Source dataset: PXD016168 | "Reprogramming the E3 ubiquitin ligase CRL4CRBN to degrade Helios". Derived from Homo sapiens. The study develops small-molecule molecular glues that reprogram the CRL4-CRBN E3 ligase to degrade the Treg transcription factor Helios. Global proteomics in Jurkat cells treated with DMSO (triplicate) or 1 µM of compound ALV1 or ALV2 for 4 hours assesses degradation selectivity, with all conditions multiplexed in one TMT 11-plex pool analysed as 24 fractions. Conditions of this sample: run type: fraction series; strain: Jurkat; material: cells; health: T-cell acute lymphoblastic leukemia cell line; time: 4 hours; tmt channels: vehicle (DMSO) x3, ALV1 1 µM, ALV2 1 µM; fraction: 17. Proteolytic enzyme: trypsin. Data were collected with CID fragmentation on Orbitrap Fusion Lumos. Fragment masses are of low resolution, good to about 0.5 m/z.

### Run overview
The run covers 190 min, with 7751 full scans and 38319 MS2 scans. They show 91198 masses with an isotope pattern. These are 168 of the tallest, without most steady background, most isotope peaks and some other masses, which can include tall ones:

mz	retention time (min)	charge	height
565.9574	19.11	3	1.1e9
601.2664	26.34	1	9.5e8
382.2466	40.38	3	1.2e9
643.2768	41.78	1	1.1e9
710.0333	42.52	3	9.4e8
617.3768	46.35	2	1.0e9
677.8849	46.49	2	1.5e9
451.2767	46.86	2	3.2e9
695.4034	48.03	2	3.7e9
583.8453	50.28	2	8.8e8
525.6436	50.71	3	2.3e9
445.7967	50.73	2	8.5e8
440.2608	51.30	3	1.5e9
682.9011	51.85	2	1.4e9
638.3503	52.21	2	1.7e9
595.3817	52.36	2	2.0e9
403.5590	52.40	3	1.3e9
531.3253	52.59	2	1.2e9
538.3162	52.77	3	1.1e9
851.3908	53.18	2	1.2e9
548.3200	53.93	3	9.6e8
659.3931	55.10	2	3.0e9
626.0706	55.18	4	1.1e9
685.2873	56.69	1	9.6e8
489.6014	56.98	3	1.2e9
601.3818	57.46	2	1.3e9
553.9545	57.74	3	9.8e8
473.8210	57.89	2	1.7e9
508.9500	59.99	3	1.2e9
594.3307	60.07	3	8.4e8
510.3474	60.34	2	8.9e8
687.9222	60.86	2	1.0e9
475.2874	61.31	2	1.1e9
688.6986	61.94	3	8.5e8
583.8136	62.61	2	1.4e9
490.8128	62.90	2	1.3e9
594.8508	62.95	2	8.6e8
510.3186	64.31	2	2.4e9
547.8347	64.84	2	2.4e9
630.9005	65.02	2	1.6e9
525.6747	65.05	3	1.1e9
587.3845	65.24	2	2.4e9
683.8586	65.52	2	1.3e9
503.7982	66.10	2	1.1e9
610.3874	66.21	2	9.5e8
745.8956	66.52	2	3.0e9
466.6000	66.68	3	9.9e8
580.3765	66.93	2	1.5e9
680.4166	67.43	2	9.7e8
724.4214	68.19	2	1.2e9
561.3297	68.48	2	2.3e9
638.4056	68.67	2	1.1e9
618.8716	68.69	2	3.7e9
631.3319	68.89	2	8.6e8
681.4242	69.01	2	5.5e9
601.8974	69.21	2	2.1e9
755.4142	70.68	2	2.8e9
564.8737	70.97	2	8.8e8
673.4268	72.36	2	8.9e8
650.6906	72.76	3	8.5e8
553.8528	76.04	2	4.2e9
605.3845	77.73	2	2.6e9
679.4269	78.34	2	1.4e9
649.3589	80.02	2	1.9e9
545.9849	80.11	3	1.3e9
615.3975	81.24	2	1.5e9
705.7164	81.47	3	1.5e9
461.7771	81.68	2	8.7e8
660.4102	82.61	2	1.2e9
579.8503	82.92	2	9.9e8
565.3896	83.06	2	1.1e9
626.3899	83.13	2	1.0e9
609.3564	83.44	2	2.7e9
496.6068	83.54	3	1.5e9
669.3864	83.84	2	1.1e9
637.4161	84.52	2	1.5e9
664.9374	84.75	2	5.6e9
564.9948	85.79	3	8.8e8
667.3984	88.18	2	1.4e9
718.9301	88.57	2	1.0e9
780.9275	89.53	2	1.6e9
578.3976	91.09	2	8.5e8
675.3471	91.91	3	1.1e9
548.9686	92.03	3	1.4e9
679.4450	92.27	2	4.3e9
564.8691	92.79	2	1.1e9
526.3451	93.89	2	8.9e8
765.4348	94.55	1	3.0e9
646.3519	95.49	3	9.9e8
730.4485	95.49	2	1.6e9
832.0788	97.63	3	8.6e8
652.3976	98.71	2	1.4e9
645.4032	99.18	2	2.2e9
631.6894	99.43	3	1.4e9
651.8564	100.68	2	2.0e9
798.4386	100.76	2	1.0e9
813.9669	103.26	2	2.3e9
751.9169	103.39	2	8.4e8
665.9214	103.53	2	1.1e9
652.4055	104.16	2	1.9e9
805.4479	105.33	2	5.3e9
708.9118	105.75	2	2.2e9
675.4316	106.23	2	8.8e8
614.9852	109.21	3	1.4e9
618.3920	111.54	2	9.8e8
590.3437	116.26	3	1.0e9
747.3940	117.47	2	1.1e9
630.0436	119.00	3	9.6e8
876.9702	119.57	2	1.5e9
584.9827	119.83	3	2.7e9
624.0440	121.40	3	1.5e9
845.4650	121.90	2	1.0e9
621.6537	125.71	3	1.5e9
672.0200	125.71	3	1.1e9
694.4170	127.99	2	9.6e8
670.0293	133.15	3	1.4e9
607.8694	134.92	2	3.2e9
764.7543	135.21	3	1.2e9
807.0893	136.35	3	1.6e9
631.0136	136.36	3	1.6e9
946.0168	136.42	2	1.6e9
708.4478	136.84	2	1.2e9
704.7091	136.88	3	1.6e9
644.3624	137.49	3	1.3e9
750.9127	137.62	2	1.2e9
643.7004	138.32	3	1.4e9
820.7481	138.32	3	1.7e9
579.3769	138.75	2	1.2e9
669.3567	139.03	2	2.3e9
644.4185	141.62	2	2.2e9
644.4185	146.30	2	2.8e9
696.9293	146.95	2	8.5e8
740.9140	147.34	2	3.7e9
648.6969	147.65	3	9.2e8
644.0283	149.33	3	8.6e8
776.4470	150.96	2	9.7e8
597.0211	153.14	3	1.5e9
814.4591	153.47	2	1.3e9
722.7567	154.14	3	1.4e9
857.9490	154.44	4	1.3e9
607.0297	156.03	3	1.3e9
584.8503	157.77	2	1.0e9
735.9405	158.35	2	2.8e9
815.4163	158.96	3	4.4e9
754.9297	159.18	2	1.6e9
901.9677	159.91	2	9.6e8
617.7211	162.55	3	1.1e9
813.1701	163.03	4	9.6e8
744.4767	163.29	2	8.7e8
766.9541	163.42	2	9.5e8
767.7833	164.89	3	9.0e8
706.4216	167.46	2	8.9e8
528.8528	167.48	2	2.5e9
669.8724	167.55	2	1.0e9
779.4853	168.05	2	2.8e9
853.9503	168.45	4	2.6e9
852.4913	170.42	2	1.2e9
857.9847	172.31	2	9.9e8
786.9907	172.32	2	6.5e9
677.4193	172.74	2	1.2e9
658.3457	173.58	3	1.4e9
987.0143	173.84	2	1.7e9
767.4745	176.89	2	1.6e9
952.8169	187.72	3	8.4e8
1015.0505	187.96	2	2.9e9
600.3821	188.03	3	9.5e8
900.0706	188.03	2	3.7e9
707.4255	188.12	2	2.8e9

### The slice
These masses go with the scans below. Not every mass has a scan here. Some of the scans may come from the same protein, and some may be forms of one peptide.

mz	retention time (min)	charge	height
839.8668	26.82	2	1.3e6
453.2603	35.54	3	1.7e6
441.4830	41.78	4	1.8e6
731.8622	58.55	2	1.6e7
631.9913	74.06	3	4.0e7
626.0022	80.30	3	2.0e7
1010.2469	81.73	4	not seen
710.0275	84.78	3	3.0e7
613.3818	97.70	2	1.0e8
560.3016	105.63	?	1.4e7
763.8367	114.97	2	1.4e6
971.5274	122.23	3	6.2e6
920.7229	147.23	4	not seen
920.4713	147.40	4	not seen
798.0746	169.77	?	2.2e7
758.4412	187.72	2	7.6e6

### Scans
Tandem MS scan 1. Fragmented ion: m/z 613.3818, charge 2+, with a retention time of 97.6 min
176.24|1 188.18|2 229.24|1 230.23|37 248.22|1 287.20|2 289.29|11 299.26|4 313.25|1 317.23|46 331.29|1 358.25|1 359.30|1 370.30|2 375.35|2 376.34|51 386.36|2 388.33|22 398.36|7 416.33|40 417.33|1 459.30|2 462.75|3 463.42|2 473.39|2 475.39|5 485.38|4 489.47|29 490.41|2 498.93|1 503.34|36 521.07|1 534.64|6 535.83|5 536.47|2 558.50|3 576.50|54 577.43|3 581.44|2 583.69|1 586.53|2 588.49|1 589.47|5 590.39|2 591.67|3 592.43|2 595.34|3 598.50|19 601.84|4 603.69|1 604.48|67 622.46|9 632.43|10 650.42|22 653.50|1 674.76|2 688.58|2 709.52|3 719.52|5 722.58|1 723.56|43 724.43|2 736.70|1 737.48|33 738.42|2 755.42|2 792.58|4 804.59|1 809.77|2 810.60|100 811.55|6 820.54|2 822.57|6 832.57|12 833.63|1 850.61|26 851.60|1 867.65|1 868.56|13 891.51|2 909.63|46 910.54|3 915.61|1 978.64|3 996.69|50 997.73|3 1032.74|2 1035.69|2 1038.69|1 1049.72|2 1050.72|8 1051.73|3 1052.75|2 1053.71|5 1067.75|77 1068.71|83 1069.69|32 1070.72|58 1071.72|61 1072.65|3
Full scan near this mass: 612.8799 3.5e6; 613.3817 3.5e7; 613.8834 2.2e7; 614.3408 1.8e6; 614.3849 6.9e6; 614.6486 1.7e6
Peptide: (tmt)-SVSFSLK(tmt) (confidence 99%)
Annotated peaks: 289.29 a1+ | 317.23 b1+ | 376.34 y1+ | 388.33 a2+ | 398.36 b2-H2O+ | 416.33 b2+ | 417.33 b2+ isotope | 475.39 a3+ | 485.38 b3-H2O+ | 489.47 y2+ | 490.41 y2+ isotope | 503.34 b3+ | 558.50 y3-H2O+ | 576.50 y3+ | 577.43 y3+ isotope | 604.48 p-H2O++ | 622.46 a4+ | 632.43 b4-H2O+ | 650.42 b4+ | 709.52 a5+ | 719.52 b5-H2O+ | 723.56 y4+ | 724.43 y4+ isotope | 737.48 b5+ | 738.42 b5+ isotope | 792.58 y5-H2O+ | 810.60 y5+ | 811.55 y5+ isotope | 822.57 a6+ | 832.57 b6-H2O+ | 833.63 b6-H2O+ isotope | 850.61 b6+ | 851.60 b6+ isotope | 909.63 y6+ | 910.54 y6+ isotope

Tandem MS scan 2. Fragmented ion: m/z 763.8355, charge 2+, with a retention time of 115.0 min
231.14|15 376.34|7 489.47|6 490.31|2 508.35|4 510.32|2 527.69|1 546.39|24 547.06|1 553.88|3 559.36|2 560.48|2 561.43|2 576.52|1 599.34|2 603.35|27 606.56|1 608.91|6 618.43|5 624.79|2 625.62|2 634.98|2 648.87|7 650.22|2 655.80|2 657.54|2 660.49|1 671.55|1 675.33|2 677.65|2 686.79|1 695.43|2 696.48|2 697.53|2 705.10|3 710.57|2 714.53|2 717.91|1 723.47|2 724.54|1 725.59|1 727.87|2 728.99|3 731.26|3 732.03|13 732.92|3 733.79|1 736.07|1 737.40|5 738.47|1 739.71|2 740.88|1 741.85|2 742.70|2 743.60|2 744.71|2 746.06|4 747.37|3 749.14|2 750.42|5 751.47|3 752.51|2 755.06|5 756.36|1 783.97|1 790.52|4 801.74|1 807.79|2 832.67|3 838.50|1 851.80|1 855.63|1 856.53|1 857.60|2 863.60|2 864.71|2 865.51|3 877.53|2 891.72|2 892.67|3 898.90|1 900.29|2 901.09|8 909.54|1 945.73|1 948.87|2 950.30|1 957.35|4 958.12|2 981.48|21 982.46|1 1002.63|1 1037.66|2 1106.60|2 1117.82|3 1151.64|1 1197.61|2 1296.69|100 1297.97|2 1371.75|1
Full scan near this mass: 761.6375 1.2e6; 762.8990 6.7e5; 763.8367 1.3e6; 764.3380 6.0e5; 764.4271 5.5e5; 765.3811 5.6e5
Peptide: (tmt)-C(cam)GVPFSC(cam)C(cam)VPD (confidence 99%)
Annotated peaks: 231.14 y2+ | 546.39 b3+ | 737.40 y6+ | 738.47 y6+ isotope | 755.06 p-H2O++ | 790.52 b5+ | 981.48 y8+ | 982.46 y8+ isotope | 1296.69 b9+

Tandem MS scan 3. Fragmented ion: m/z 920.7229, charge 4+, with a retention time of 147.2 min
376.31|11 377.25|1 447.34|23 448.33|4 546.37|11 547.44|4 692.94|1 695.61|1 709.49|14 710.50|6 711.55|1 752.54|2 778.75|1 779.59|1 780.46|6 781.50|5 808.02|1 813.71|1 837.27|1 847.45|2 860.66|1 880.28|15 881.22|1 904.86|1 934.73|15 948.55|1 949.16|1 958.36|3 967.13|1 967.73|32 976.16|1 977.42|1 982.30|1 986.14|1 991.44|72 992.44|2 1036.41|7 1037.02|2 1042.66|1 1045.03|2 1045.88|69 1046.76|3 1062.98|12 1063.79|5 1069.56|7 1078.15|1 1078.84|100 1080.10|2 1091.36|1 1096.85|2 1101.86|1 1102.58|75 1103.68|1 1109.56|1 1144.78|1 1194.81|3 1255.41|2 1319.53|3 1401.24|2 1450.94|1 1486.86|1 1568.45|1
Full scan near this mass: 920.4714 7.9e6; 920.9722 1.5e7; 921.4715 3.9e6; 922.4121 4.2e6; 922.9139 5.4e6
Peptide: (tmt)-QIIAN(deam)HHMQSISFASGGDPDTAEYVAYVAK(tmt) (confidence 55%); alternatively (tmt)-QIIANHHMQSISFASGGDPDTAEYVAYVAK(tmt) via the M+1 peak (confidence 25%); alternatively (tmt)-Q(deam)IIANHHMQSISFASGGDPDTAEYVAYVAK(tmt) (confidence 10%)
Annotated peaks (top candidate): 376.31 y1+ | 377.25 y1+ isotope | 447.34 y2+ | 448.33 y2+ isotope | 546.37 y3+ | 547.44 y3+ isotope | 709.49 y4+ | 710.50 y4+ isotope | 780.46 y5+ | 880.28 b23+++ | 934.73 b24+++ | 967.73 b25+++ | 991.44 b26+++ | 1045.88 y18++ or b27+++ | 1062.98 b18++ | 1078.84 b28+++ | 1102.58 b29+++ or b19-H2O++ | 1255.41 b22++ | 1319.53 b23++

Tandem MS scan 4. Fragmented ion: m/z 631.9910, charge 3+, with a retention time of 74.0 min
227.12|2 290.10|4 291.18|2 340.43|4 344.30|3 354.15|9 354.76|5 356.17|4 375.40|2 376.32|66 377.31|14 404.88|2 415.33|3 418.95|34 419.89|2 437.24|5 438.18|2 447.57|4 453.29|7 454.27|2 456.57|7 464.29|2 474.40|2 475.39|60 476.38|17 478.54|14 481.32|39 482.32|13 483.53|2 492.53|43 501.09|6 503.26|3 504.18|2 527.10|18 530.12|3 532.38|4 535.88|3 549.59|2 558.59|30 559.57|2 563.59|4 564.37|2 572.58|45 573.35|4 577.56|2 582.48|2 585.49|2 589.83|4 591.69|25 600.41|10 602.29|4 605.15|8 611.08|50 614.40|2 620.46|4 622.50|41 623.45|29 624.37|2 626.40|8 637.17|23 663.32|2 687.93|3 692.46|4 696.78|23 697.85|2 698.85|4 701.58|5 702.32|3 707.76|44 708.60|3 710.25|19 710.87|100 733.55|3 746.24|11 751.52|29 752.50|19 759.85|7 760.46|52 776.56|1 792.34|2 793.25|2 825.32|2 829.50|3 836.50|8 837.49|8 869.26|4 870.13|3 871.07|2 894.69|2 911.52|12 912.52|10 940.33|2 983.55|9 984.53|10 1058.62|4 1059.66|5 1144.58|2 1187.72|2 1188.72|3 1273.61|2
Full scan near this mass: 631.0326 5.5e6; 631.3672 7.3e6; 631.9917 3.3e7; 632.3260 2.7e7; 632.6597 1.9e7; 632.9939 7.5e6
Peptide: (tmt)-NHPEEFC(cam)EFVK(tmt) (confidence 99%)
Annotated peaks: 344.30 b1+ | 354.15 b4++ | 376.32 y1+ | 377.31 y1+ isotope | 418.95 b5++ | 453.29 a2+ | 475.39 y2+ | 476.38 y2+ isotope | 481.32 b2+ | 482.32 b2+ isotope | 492.53 b6++ | 572.58 b7++ | 622.50 y3+ | 637.17 b8++ | 707.76 y9++ | 710.25 b9++ | 733.55 y4-H2O+ | 751.52 y4+ | 752.50 y4+ isotope | 759.85 b10++ | 836.50 b5+ | 911.52 y5+ | 983.55 b6+ | 1058.62 y6+ | 1187.72 y7+

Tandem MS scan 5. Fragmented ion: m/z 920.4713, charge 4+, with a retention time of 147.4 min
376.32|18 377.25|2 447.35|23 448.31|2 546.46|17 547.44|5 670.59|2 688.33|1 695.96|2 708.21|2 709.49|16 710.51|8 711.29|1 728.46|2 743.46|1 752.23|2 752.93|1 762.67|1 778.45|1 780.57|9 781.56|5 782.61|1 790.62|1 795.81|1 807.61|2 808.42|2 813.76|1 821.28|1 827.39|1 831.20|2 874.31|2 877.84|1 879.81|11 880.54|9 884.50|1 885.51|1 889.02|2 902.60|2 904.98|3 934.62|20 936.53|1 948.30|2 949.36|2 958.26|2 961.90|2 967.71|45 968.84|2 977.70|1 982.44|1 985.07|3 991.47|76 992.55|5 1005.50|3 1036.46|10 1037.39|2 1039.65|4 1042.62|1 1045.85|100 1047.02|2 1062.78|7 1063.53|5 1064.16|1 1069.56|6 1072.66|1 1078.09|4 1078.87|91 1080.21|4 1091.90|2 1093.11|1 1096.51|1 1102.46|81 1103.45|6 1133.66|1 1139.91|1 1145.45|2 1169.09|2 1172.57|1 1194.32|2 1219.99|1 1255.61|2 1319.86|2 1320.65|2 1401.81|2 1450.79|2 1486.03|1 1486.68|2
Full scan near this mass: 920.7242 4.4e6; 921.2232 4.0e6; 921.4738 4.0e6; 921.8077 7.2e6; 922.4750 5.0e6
Peptide: (tmt)-QIIANHHMQSISFASGGDPDTAEYVAYVAK(tmt) (confidence 90%)
Annotated peaks: 376.32 y1+ | 377.25 y1+ isotope | 447.35 y2+ | 448.31 y2+ isotope | 546.46 y3+ | 547.44 y3+ isotope | 709.49 y4+ | 710.51 y4+ isotope | 780.57 y5+ | 781.56 y5+ isotope | 879.81 b23+++ or y6+ | 967.71 b16-H2O++ | 1036.46 y18-H2O++ | 1045.85 y18++ | 1062.78 b18++ | 1080.21 y19-H2O++

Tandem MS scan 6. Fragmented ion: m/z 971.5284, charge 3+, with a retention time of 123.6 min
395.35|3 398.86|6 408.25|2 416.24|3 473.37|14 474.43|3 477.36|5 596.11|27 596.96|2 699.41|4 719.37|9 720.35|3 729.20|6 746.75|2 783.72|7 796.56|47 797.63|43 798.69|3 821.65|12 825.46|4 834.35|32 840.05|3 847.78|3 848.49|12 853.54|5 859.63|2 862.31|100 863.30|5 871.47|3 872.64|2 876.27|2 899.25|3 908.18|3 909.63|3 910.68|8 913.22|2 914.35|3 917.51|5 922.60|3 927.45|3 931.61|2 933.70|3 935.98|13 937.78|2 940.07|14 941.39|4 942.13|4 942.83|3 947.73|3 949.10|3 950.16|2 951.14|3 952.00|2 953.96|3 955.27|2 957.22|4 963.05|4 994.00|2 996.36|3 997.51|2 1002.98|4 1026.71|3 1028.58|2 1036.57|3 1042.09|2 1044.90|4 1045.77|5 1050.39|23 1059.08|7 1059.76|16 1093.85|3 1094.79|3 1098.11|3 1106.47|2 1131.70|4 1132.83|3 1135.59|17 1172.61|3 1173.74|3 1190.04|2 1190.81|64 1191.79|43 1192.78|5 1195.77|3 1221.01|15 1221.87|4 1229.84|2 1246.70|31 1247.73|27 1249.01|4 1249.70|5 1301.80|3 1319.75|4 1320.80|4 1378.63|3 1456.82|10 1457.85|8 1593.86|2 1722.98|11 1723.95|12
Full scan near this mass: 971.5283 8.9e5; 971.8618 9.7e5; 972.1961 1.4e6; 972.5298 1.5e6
Peptide: (tmt)-ADTTTPTTIDPIHEPPSLPPEPK(tmt) (confidence 99%)
Annotated peaks: 416.24 b2+ | 473.37 y2+ | 474.43 y2+ isotope | 596.11 y9++ | 699.41 y4+ | 719.37 b5+ | 720.35 b5+ isotope | 796.56 y5+ | 834.35 y13++ | 862.31 b14++ | 909.63 y6+ | 910.68 b15++ | 917.51 b7+ | 1050.39 b18-H2O++ | 1059.08 b18++ | 1131.70 b9+ | 1132.83 b9+ isotope | 1173.74 y9-NH3+ | 1190.81 y9+ | 1191.79 y9+ isotope | 1221.01 b21++ | 1246.70 b10+ | 1247.73 b10+ isotope | 1301.80 y10-H2O+ | 1319.75 y10+ | 1456.82 y11+ or b12+ | 1593.86 b13+ | 1722.98 b14+ | 1723.95 b14+ isotope

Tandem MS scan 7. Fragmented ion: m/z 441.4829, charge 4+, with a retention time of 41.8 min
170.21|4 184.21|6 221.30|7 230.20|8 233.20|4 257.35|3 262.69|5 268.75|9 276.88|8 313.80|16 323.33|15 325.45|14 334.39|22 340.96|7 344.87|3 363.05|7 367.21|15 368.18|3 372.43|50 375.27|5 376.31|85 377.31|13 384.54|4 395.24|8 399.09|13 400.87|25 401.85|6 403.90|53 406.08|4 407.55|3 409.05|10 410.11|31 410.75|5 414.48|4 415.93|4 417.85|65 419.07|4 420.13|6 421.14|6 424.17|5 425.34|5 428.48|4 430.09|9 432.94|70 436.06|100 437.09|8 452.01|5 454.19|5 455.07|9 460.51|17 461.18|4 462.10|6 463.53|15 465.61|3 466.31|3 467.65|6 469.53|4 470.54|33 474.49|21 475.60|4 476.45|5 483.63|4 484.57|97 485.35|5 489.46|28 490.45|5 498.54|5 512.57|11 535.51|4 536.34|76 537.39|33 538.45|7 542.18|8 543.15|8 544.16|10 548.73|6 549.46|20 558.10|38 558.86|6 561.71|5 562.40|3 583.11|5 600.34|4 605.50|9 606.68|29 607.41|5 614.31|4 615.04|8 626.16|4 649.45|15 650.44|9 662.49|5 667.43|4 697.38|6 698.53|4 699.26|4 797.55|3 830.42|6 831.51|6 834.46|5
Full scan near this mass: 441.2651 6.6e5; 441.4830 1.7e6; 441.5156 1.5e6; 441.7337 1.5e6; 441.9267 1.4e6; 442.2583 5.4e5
Peptide: (tmt)-HGQDYHFLC(cam)K(tmt) (confidence 99%)
Annotated peaks: 268.75 y2++ | 323.33 b6+++ | 325.45 y3++ or b4-H2O++ | 334.39 b4++ | 367.21 b1+ | 368.18 b1+ isotope | 372.43 b7+++ | 376.31 y1+ | 377.31 y1+ isotope | 410.11 b8+++ | 463.53 b9+++ | 484.57 b6++ | 536.34 y2+ | 537.39 y2+ isotope | 558.10 b7++ | 605.50 b8-H2O++ | 606.68 y7++ | 649.45 y3+ | 667.43 b4+ | 830.42 b5+

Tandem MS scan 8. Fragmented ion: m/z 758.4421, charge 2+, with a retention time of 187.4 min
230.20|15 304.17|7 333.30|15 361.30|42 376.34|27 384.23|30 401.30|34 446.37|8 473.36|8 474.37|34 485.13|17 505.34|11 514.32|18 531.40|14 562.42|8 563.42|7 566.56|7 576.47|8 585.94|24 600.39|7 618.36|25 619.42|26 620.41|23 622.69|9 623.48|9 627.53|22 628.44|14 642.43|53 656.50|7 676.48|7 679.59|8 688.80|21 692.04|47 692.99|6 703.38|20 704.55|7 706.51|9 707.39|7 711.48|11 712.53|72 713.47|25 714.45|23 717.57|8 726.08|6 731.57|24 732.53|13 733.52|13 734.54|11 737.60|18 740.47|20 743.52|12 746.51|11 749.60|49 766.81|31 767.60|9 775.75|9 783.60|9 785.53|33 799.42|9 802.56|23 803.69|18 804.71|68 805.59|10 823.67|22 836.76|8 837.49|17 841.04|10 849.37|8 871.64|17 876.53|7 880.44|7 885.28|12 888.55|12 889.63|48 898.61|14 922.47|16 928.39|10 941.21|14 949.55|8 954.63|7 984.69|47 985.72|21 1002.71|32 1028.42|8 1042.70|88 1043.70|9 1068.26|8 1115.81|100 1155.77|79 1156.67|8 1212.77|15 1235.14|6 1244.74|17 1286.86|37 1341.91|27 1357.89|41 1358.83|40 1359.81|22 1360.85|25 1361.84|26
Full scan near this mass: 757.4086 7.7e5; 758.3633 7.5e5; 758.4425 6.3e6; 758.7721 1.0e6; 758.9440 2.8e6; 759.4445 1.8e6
Peptide: (tmt)-MLGSLASIIPER (confidence 99%)
Annotated peaks: 304.17 y2+ | 333.30 a1+ | 361.30 b1+ | 401.30 y3+ | 446.37 a2+ | 474.37 b2+ | 514.32 y4+ | 531.40 b3+ | 600.39 b4-H2O+ | 618.36 b4+ | 627.53 y5+ | 731.57 b5+ | 732.53 b5+ isotope | 749.60 p-H2O++ | 785.53 y7+ | 802.56 b6+ | 871.64 b7-H2O+ | 889.63 b7+ | 898.61 y8+ | 984.69 b8-H2O+ | 1002.71 b8+ | 1042.70 y10+ | 1043.70 y10+ isotope | 1115.81 b9+ | 1155.77 y11+ | 1156.67 y11+ isotope | 1212.77 b10+ | 1341.91 b11+

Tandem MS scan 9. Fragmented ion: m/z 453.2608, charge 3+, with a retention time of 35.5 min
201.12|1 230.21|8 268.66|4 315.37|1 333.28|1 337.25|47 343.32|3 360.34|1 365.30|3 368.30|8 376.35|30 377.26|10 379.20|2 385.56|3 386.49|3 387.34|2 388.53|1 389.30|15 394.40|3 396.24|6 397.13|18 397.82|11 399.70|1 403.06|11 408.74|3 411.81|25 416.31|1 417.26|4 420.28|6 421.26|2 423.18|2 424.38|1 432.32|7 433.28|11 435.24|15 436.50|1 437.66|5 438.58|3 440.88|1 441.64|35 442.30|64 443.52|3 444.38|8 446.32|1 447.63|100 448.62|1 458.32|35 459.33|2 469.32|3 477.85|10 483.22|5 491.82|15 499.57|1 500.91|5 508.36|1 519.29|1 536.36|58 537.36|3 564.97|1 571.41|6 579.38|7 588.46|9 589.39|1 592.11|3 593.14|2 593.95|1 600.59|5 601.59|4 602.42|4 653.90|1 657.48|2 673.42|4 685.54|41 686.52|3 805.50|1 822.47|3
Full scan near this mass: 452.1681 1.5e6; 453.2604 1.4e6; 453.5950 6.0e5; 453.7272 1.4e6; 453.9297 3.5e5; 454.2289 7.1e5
Peptide: (tmt)-IDLNHC(cam)K(tmt) (confidence 99%)
Annotated peaks: 337.25 y3++ | 376.35 y1+ | 377.26 y1+ isotope | 394.40 y4++ | 403.06 b5-H2O++ | 411.81 b5++ | 447.63 p-H2O+++ | 458.32 b2+ | 459.33 b2+ isotope | 491.82 b6++ | 536.36 y2+ | 537.36 y2+ isotope | 571.41 b3+ | 673.42 y3+ | 685.54 b4+ | 686.52 b4+ isotope | 822.47 b5+

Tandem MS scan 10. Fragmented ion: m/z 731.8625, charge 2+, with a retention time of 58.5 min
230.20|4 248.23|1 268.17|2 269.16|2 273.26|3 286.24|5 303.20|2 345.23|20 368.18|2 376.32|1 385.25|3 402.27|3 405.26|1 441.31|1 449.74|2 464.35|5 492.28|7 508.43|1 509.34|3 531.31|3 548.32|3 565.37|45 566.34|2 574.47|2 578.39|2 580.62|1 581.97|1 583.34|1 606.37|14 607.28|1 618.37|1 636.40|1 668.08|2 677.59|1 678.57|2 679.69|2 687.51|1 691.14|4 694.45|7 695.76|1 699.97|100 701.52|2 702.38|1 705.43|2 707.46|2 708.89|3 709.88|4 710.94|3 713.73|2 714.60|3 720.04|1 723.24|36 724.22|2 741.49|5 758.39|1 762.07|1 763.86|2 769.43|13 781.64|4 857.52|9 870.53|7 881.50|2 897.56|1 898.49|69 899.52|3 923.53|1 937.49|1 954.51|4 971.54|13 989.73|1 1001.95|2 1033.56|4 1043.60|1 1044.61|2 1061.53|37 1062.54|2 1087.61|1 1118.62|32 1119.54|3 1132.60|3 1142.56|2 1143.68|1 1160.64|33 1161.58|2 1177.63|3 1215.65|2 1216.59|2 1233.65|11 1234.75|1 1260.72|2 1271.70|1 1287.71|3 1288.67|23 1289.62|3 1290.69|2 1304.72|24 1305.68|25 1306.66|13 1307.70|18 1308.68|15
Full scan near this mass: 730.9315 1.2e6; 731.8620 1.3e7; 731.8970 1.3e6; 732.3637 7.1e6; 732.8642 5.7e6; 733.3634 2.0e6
Peptide: (tmt)-DFNYEYVQR (confidence 99%)
Annotated peaks: 286.24 y2-NH3+ | 345.23 b1+ | 385.25 y3-NH3+ | 402.27 y3+ | 464.35 a2+ | 492.28 b2+ | 548.32 y4-NH3+ | 565.37 y4+ | 566.34 y4+ isotope | 578.39 a3+ | 606.37 b3+ | 607.28 b3+ isotope | 694.45 y5+ | 723.24 p-H2O++ | 741.49 a4+ | 769.43 b4+ | 857.52 y6+ | 870.53 a5+ | 881.50 b5-NH3+ | 898.49 b5+ | 899.52 b5+ isotope | 954.51 y7-NH3+ | 971.54 y7+ | 1033.56 a6+ | 1061.53 b6+ | 1062.54 b6+ isotope | 1118.62 y8+ | 1119.54 y8+ isotope | 1132.60 a7+ | 1160.64 b7+ | 1161.58 b7+ isotope | 1260.72 a8+ | 1288.67 b8+ | 1289.62 b8+ isotope

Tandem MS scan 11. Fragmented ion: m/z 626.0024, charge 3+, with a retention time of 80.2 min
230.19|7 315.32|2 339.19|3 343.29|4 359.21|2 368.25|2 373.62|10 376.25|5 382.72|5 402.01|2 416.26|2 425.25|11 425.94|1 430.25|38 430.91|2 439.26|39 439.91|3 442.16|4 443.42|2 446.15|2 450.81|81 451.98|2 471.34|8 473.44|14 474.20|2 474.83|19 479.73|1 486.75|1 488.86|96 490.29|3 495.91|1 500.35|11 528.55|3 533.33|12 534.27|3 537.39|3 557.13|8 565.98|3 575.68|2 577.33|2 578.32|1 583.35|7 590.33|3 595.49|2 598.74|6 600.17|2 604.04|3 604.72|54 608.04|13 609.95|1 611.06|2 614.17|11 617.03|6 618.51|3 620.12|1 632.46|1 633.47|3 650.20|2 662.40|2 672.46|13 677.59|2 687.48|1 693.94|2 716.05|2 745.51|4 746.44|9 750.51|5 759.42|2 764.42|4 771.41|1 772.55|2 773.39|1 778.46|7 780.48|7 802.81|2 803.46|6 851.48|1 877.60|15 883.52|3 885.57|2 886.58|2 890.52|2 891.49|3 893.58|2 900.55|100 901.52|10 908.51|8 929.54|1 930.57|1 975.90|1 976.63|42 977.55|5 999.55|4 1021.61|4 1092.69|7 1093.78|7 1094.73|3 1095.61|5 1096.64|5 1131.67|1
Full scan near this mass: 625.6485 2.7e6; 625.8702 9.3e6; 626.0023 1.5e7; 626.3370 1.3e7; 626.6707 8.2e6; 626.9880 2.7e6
Peptide: (tmt)-HYFSIVPGNVSSSPR (confidence 99%)
Annotated peaks: 373.62 y7++ | 382.72 b4++ | 439.26 b5++ | 450.81 y9++ | 488.86 b6++ | 500.35 y10++ | 533.33 y5+ | 534.27 y5+ isotope | 537.39 b7++ | 557.13 y11++ or b8-H2O++ | 565.98 b8++ | 614.17 b9-H2O++ | 672.46 b10++ | 746.44 y7+ or b4-H2O+ | 764.42 b4+ | 803.46 y8+ | 877.60 b5+ | 883.52 y9-NH3+ | 900.55 y9+ | 901.52 y9+ isotope | 976.63 b6+ | 977.55 b6+ isotope | 999.55 y10+ | 1095.61 y11-NH3+

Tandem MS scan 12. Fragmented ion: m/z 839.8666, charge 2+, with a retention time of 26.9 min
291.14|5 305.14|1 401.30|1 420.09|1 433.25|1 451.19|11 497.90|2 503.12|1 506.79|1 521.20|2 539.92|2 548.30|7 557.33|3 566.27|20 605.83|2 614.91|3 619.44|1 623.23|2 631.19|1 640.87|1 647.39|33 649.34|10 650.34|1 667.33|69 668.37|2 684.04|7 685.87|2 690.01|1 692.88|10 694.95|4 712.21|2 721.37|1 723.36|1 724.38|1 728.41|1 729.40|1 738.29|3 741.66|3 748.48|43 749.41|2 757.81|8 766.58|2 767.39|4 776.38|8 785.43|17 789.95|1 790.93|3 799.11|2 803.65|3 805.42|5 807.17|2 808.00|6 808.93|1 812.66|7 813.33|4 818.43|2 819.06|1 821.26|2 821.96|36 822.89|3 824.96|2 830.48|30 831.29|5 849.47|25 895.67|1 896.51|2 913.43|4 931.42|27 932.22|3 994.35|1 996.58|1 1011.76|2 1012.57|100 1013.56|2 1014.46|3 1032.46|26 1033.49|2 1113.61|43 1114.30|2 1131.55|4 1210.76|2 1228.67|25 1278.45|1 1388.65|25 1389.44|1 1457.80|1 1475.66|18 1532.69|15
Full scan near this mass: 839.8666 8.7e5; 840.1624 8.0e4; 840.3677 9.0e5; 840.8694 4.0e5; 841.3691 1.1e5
Peptide: (tmt)-GNM(ox)VTTYTDC(cam)SGQ (confidence 99%)
Annotated peaks: 291.14 y3+ | 451.19 y4+ | 548.30 b3+ | 566.27 y5+ | 647.39 b4+ | 649.34 y6-H2O+ | 667.33 y6+ | 668.37 y6+ isotope | 748.48 b5+ | 749.41 b5+ isotope | 813.33 y7-NH3+ | 830.48 y7+ | 831.29 y7+ isotope | 849.47 b6+ | 913.43 y8-H2O+ | 931.42 y8+ | 932.22 y8+ isotope | 1012.57 b7+ | 1013.56 b7+ isotope | 1014.46 y9-H2O+ | 1032.46 y9+ | 1033.49 y9+ isotope | 1113.61 b8+ | 1131.55 y10+ | 1228.67 b9+ | 1388.65 b10+ | 1475.66 b11+ | 1532.69 b12+

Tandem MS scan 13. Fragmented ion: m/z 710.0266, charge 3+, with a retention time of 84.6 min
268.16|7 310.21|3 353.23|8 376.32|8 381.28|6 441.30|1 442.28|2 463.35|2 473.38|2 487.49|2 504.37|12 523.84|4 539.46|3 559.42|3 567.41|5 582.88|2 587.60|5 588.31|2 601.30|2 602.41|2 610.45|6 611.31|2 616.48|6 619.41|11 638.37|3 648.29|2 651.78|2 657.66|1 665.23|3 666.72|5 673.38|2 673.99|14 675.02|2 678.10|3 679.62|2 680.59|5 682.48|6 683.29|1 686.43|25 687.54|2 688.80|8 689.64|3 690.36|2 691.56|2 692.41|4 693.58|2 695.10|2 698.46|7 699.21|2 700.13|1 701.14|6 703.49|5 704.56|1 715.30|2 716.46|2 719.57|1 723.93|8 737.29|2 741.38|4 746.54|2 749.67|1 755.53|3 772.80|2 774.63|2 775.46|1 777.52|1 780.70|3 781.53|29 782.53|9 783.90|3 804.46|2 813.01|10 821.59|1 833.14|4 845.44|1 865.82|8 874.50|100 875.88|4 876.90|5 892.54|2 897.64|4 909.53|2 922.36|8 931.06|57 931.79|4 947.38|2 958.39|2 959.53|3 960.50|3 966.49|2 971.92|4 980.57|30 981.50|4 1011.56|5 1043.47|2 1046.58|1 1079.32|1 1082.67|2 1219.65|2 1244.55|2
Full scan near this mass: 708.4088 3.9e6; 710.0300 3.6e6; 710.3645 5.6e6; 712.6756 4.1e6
Peptide: APVIWDNIHANDYDQK(tmt) (confidence 99%)
Annotated peaks: 268.16 b3+ | 353.23 a4+ | 376.32 y1+ | 381.28 b4+ | 504.37 y2+ | 523.84 b9++ | 559.42 b10++ | 567.41 b5+ | 602.41 y3-NH3+ | 610.45 y8++ | 616.48 b11++ | 619.41 y3+ | 673.99 b12++ | 682.48 b6+ | 683.29 b6+ isotope | 686.43 y15+++ | 723.93 y10++ | 755.53 b13++ | 781.53 y11++ | 813.01 b14++ | 874.50 y12++ | 876.90 b15++ | 897.64 y5+ | 909.53 b8+ | 931.06 y13++ | 980.57 y14++ | 1011.56 y6+ | 1046.58 b9+ | 1082.67 y7+ | 1219.65 y8+

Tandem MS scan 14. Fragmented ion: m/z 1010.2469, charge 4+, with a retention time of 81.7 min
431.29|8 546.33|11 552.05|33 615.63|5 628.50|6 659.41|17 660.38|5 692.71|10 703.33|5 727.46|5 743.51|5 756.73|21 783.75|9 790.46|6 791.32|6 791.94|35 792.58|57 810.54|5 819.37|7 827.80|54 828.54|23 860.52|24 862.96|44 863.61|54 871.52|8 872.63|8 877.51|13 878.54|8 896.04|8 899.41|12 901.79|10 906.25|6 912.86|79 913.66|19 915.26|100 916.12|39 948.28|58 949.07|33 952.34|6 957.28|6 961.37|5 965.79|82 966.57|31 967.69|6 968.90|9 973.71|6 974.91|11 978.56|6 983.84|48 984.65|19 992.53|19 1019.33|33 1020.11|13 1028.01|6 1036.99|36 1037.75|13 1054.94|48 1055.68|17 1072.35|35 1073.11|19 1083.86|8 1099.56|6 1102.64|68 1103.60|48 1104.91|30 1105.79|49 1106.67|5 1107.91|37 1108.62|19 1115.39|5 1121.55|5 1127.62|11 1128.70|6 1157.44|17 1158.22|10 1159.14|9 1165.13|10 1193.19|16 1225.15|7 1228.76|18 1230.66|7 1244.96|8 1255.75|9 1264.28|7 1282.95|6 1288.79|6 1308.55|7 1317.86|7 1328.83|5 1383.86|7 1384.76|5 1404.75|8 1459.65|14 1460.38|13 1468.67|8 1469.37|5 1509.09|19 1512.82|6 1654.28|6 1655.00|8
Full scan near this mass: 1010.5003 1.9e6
Peptide: (tmt)-QEQQQQQQQ(deam)QAAAVAAAATPQAQSSQPQSMLDQQR (confidence 15%); alternatively (tmt)-QEQQQQQQQQAAAVAAAATPQAQ(deam)SSQPQSMLDQQR (confidence 10%); alternatively (tmt)-QEQQQQQQQQAAAVAAAATPQ(deam)AQSSQPQSMLDQQR (confidence 10%); alternatively (tmt)-QEQQQQQQ(deam)QQAAAVAAAATPQAQSSQPQSMLDQQR (confidence 10%)
Annotated peaks (top candidate): 431.29 y3+ | 546.33 y4+ | 552.05 y9++ | 659.41 y5+ | 660.38 y5+ isotope | 743.51 b4+ | 790.46 y6+ | 860.52 y7-NH3+ | 871.52 b5+ | 877.51 y7+ | 878.54 y7+ isotope | 915.26 y16++ | 965.79 y17++ | 1019.33 b17++ | 1036.99 y19++ | 1054.94 b18++ | 1072.35 y20++ | 1102.64 y9+ | 1103.60 y9+ isotope | 1105.79 b19++ | 1107.91 y21++ | 1127.62 b7+ | 1128.70 b7+ isotope | 1157.44 y22++ | 1230.66 y10+ | 1255.75 b8+ | 1459.65 b26-H2O++ | 1468.67 b26++ | 1512.82 b10+

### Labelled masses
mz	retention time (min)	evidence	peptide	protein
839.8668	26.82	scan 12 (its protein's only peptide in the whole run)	(tmt)-GNM(ox)VTTYTDC(cam)SGQ	DNAJB9 (rests on one peptide)
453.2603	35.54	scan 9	(tmt)-IDLNHC(cam)K(tmt)	KDM2B
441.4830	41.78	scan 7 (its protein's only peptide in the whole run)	(tmt)-HGQDYHFLC(cam)K(tmt)	ZNF407 (rests on one peptide)
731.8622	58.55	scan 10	(tmt)-DFNYEYVQR	KDM2B
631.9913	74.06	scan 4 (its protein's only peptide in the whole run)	(tmt)-NHPEEFC(cam)EFVK(tmt)	ZBED1 (rests on one peptide)
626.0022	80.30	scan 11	(tmt)-HYFSIVPGNVSSSPR	INTS7
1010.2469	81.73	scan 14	(tmt)-QEQQQQQQQ(deam)QAAAVAAAATPQAQSSQPQSMLDQQR (only a guess)	BRD4, if the peptide is right
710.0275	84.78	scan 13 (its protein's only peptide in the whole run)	APVIWDNIHANDYDQK(tmt)	OGA (rests on one peptide)
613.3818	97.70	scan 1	(tmt)-SVSFSLK(tmt)	ORC2
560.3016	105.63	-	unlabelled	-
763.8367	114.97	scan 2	(tmt)-C(cam)GVPFSC(cam)C(cam)VPD	TSPAN14
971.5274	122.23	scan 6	(tmt)-ADTTTPTTIDPIHEPPSLPPEPK(tmt)	BRD4
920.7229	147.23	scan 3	(tmt)-QIIAN(deam)HHMQSISFASGGDPDTAEYVAYVAK(tmt) (uncertain)	SHC1
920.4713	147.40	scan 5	(tmt)-QIIANHHMQSISFASGGDPDTAEYVAYVAK(tmt)	SHC1
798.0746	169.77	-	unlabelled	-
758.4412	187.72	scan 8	(tmt)-MLGSLASIIPER	INTS7

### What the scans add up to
- Scans 8 and 11: 2 peptides of Integrator complex subunit 7 (INTS7, Q9NVH2). These scans cover residues 125-136 and 326-340 of its 962 residues.
- Scans 9 and 10: 2 peptides of Lysine-specific demethylase 2B (KDM2B, Q8NHM5). These scans cover residues 91-99 and 1105-1111 of its 1336 residues.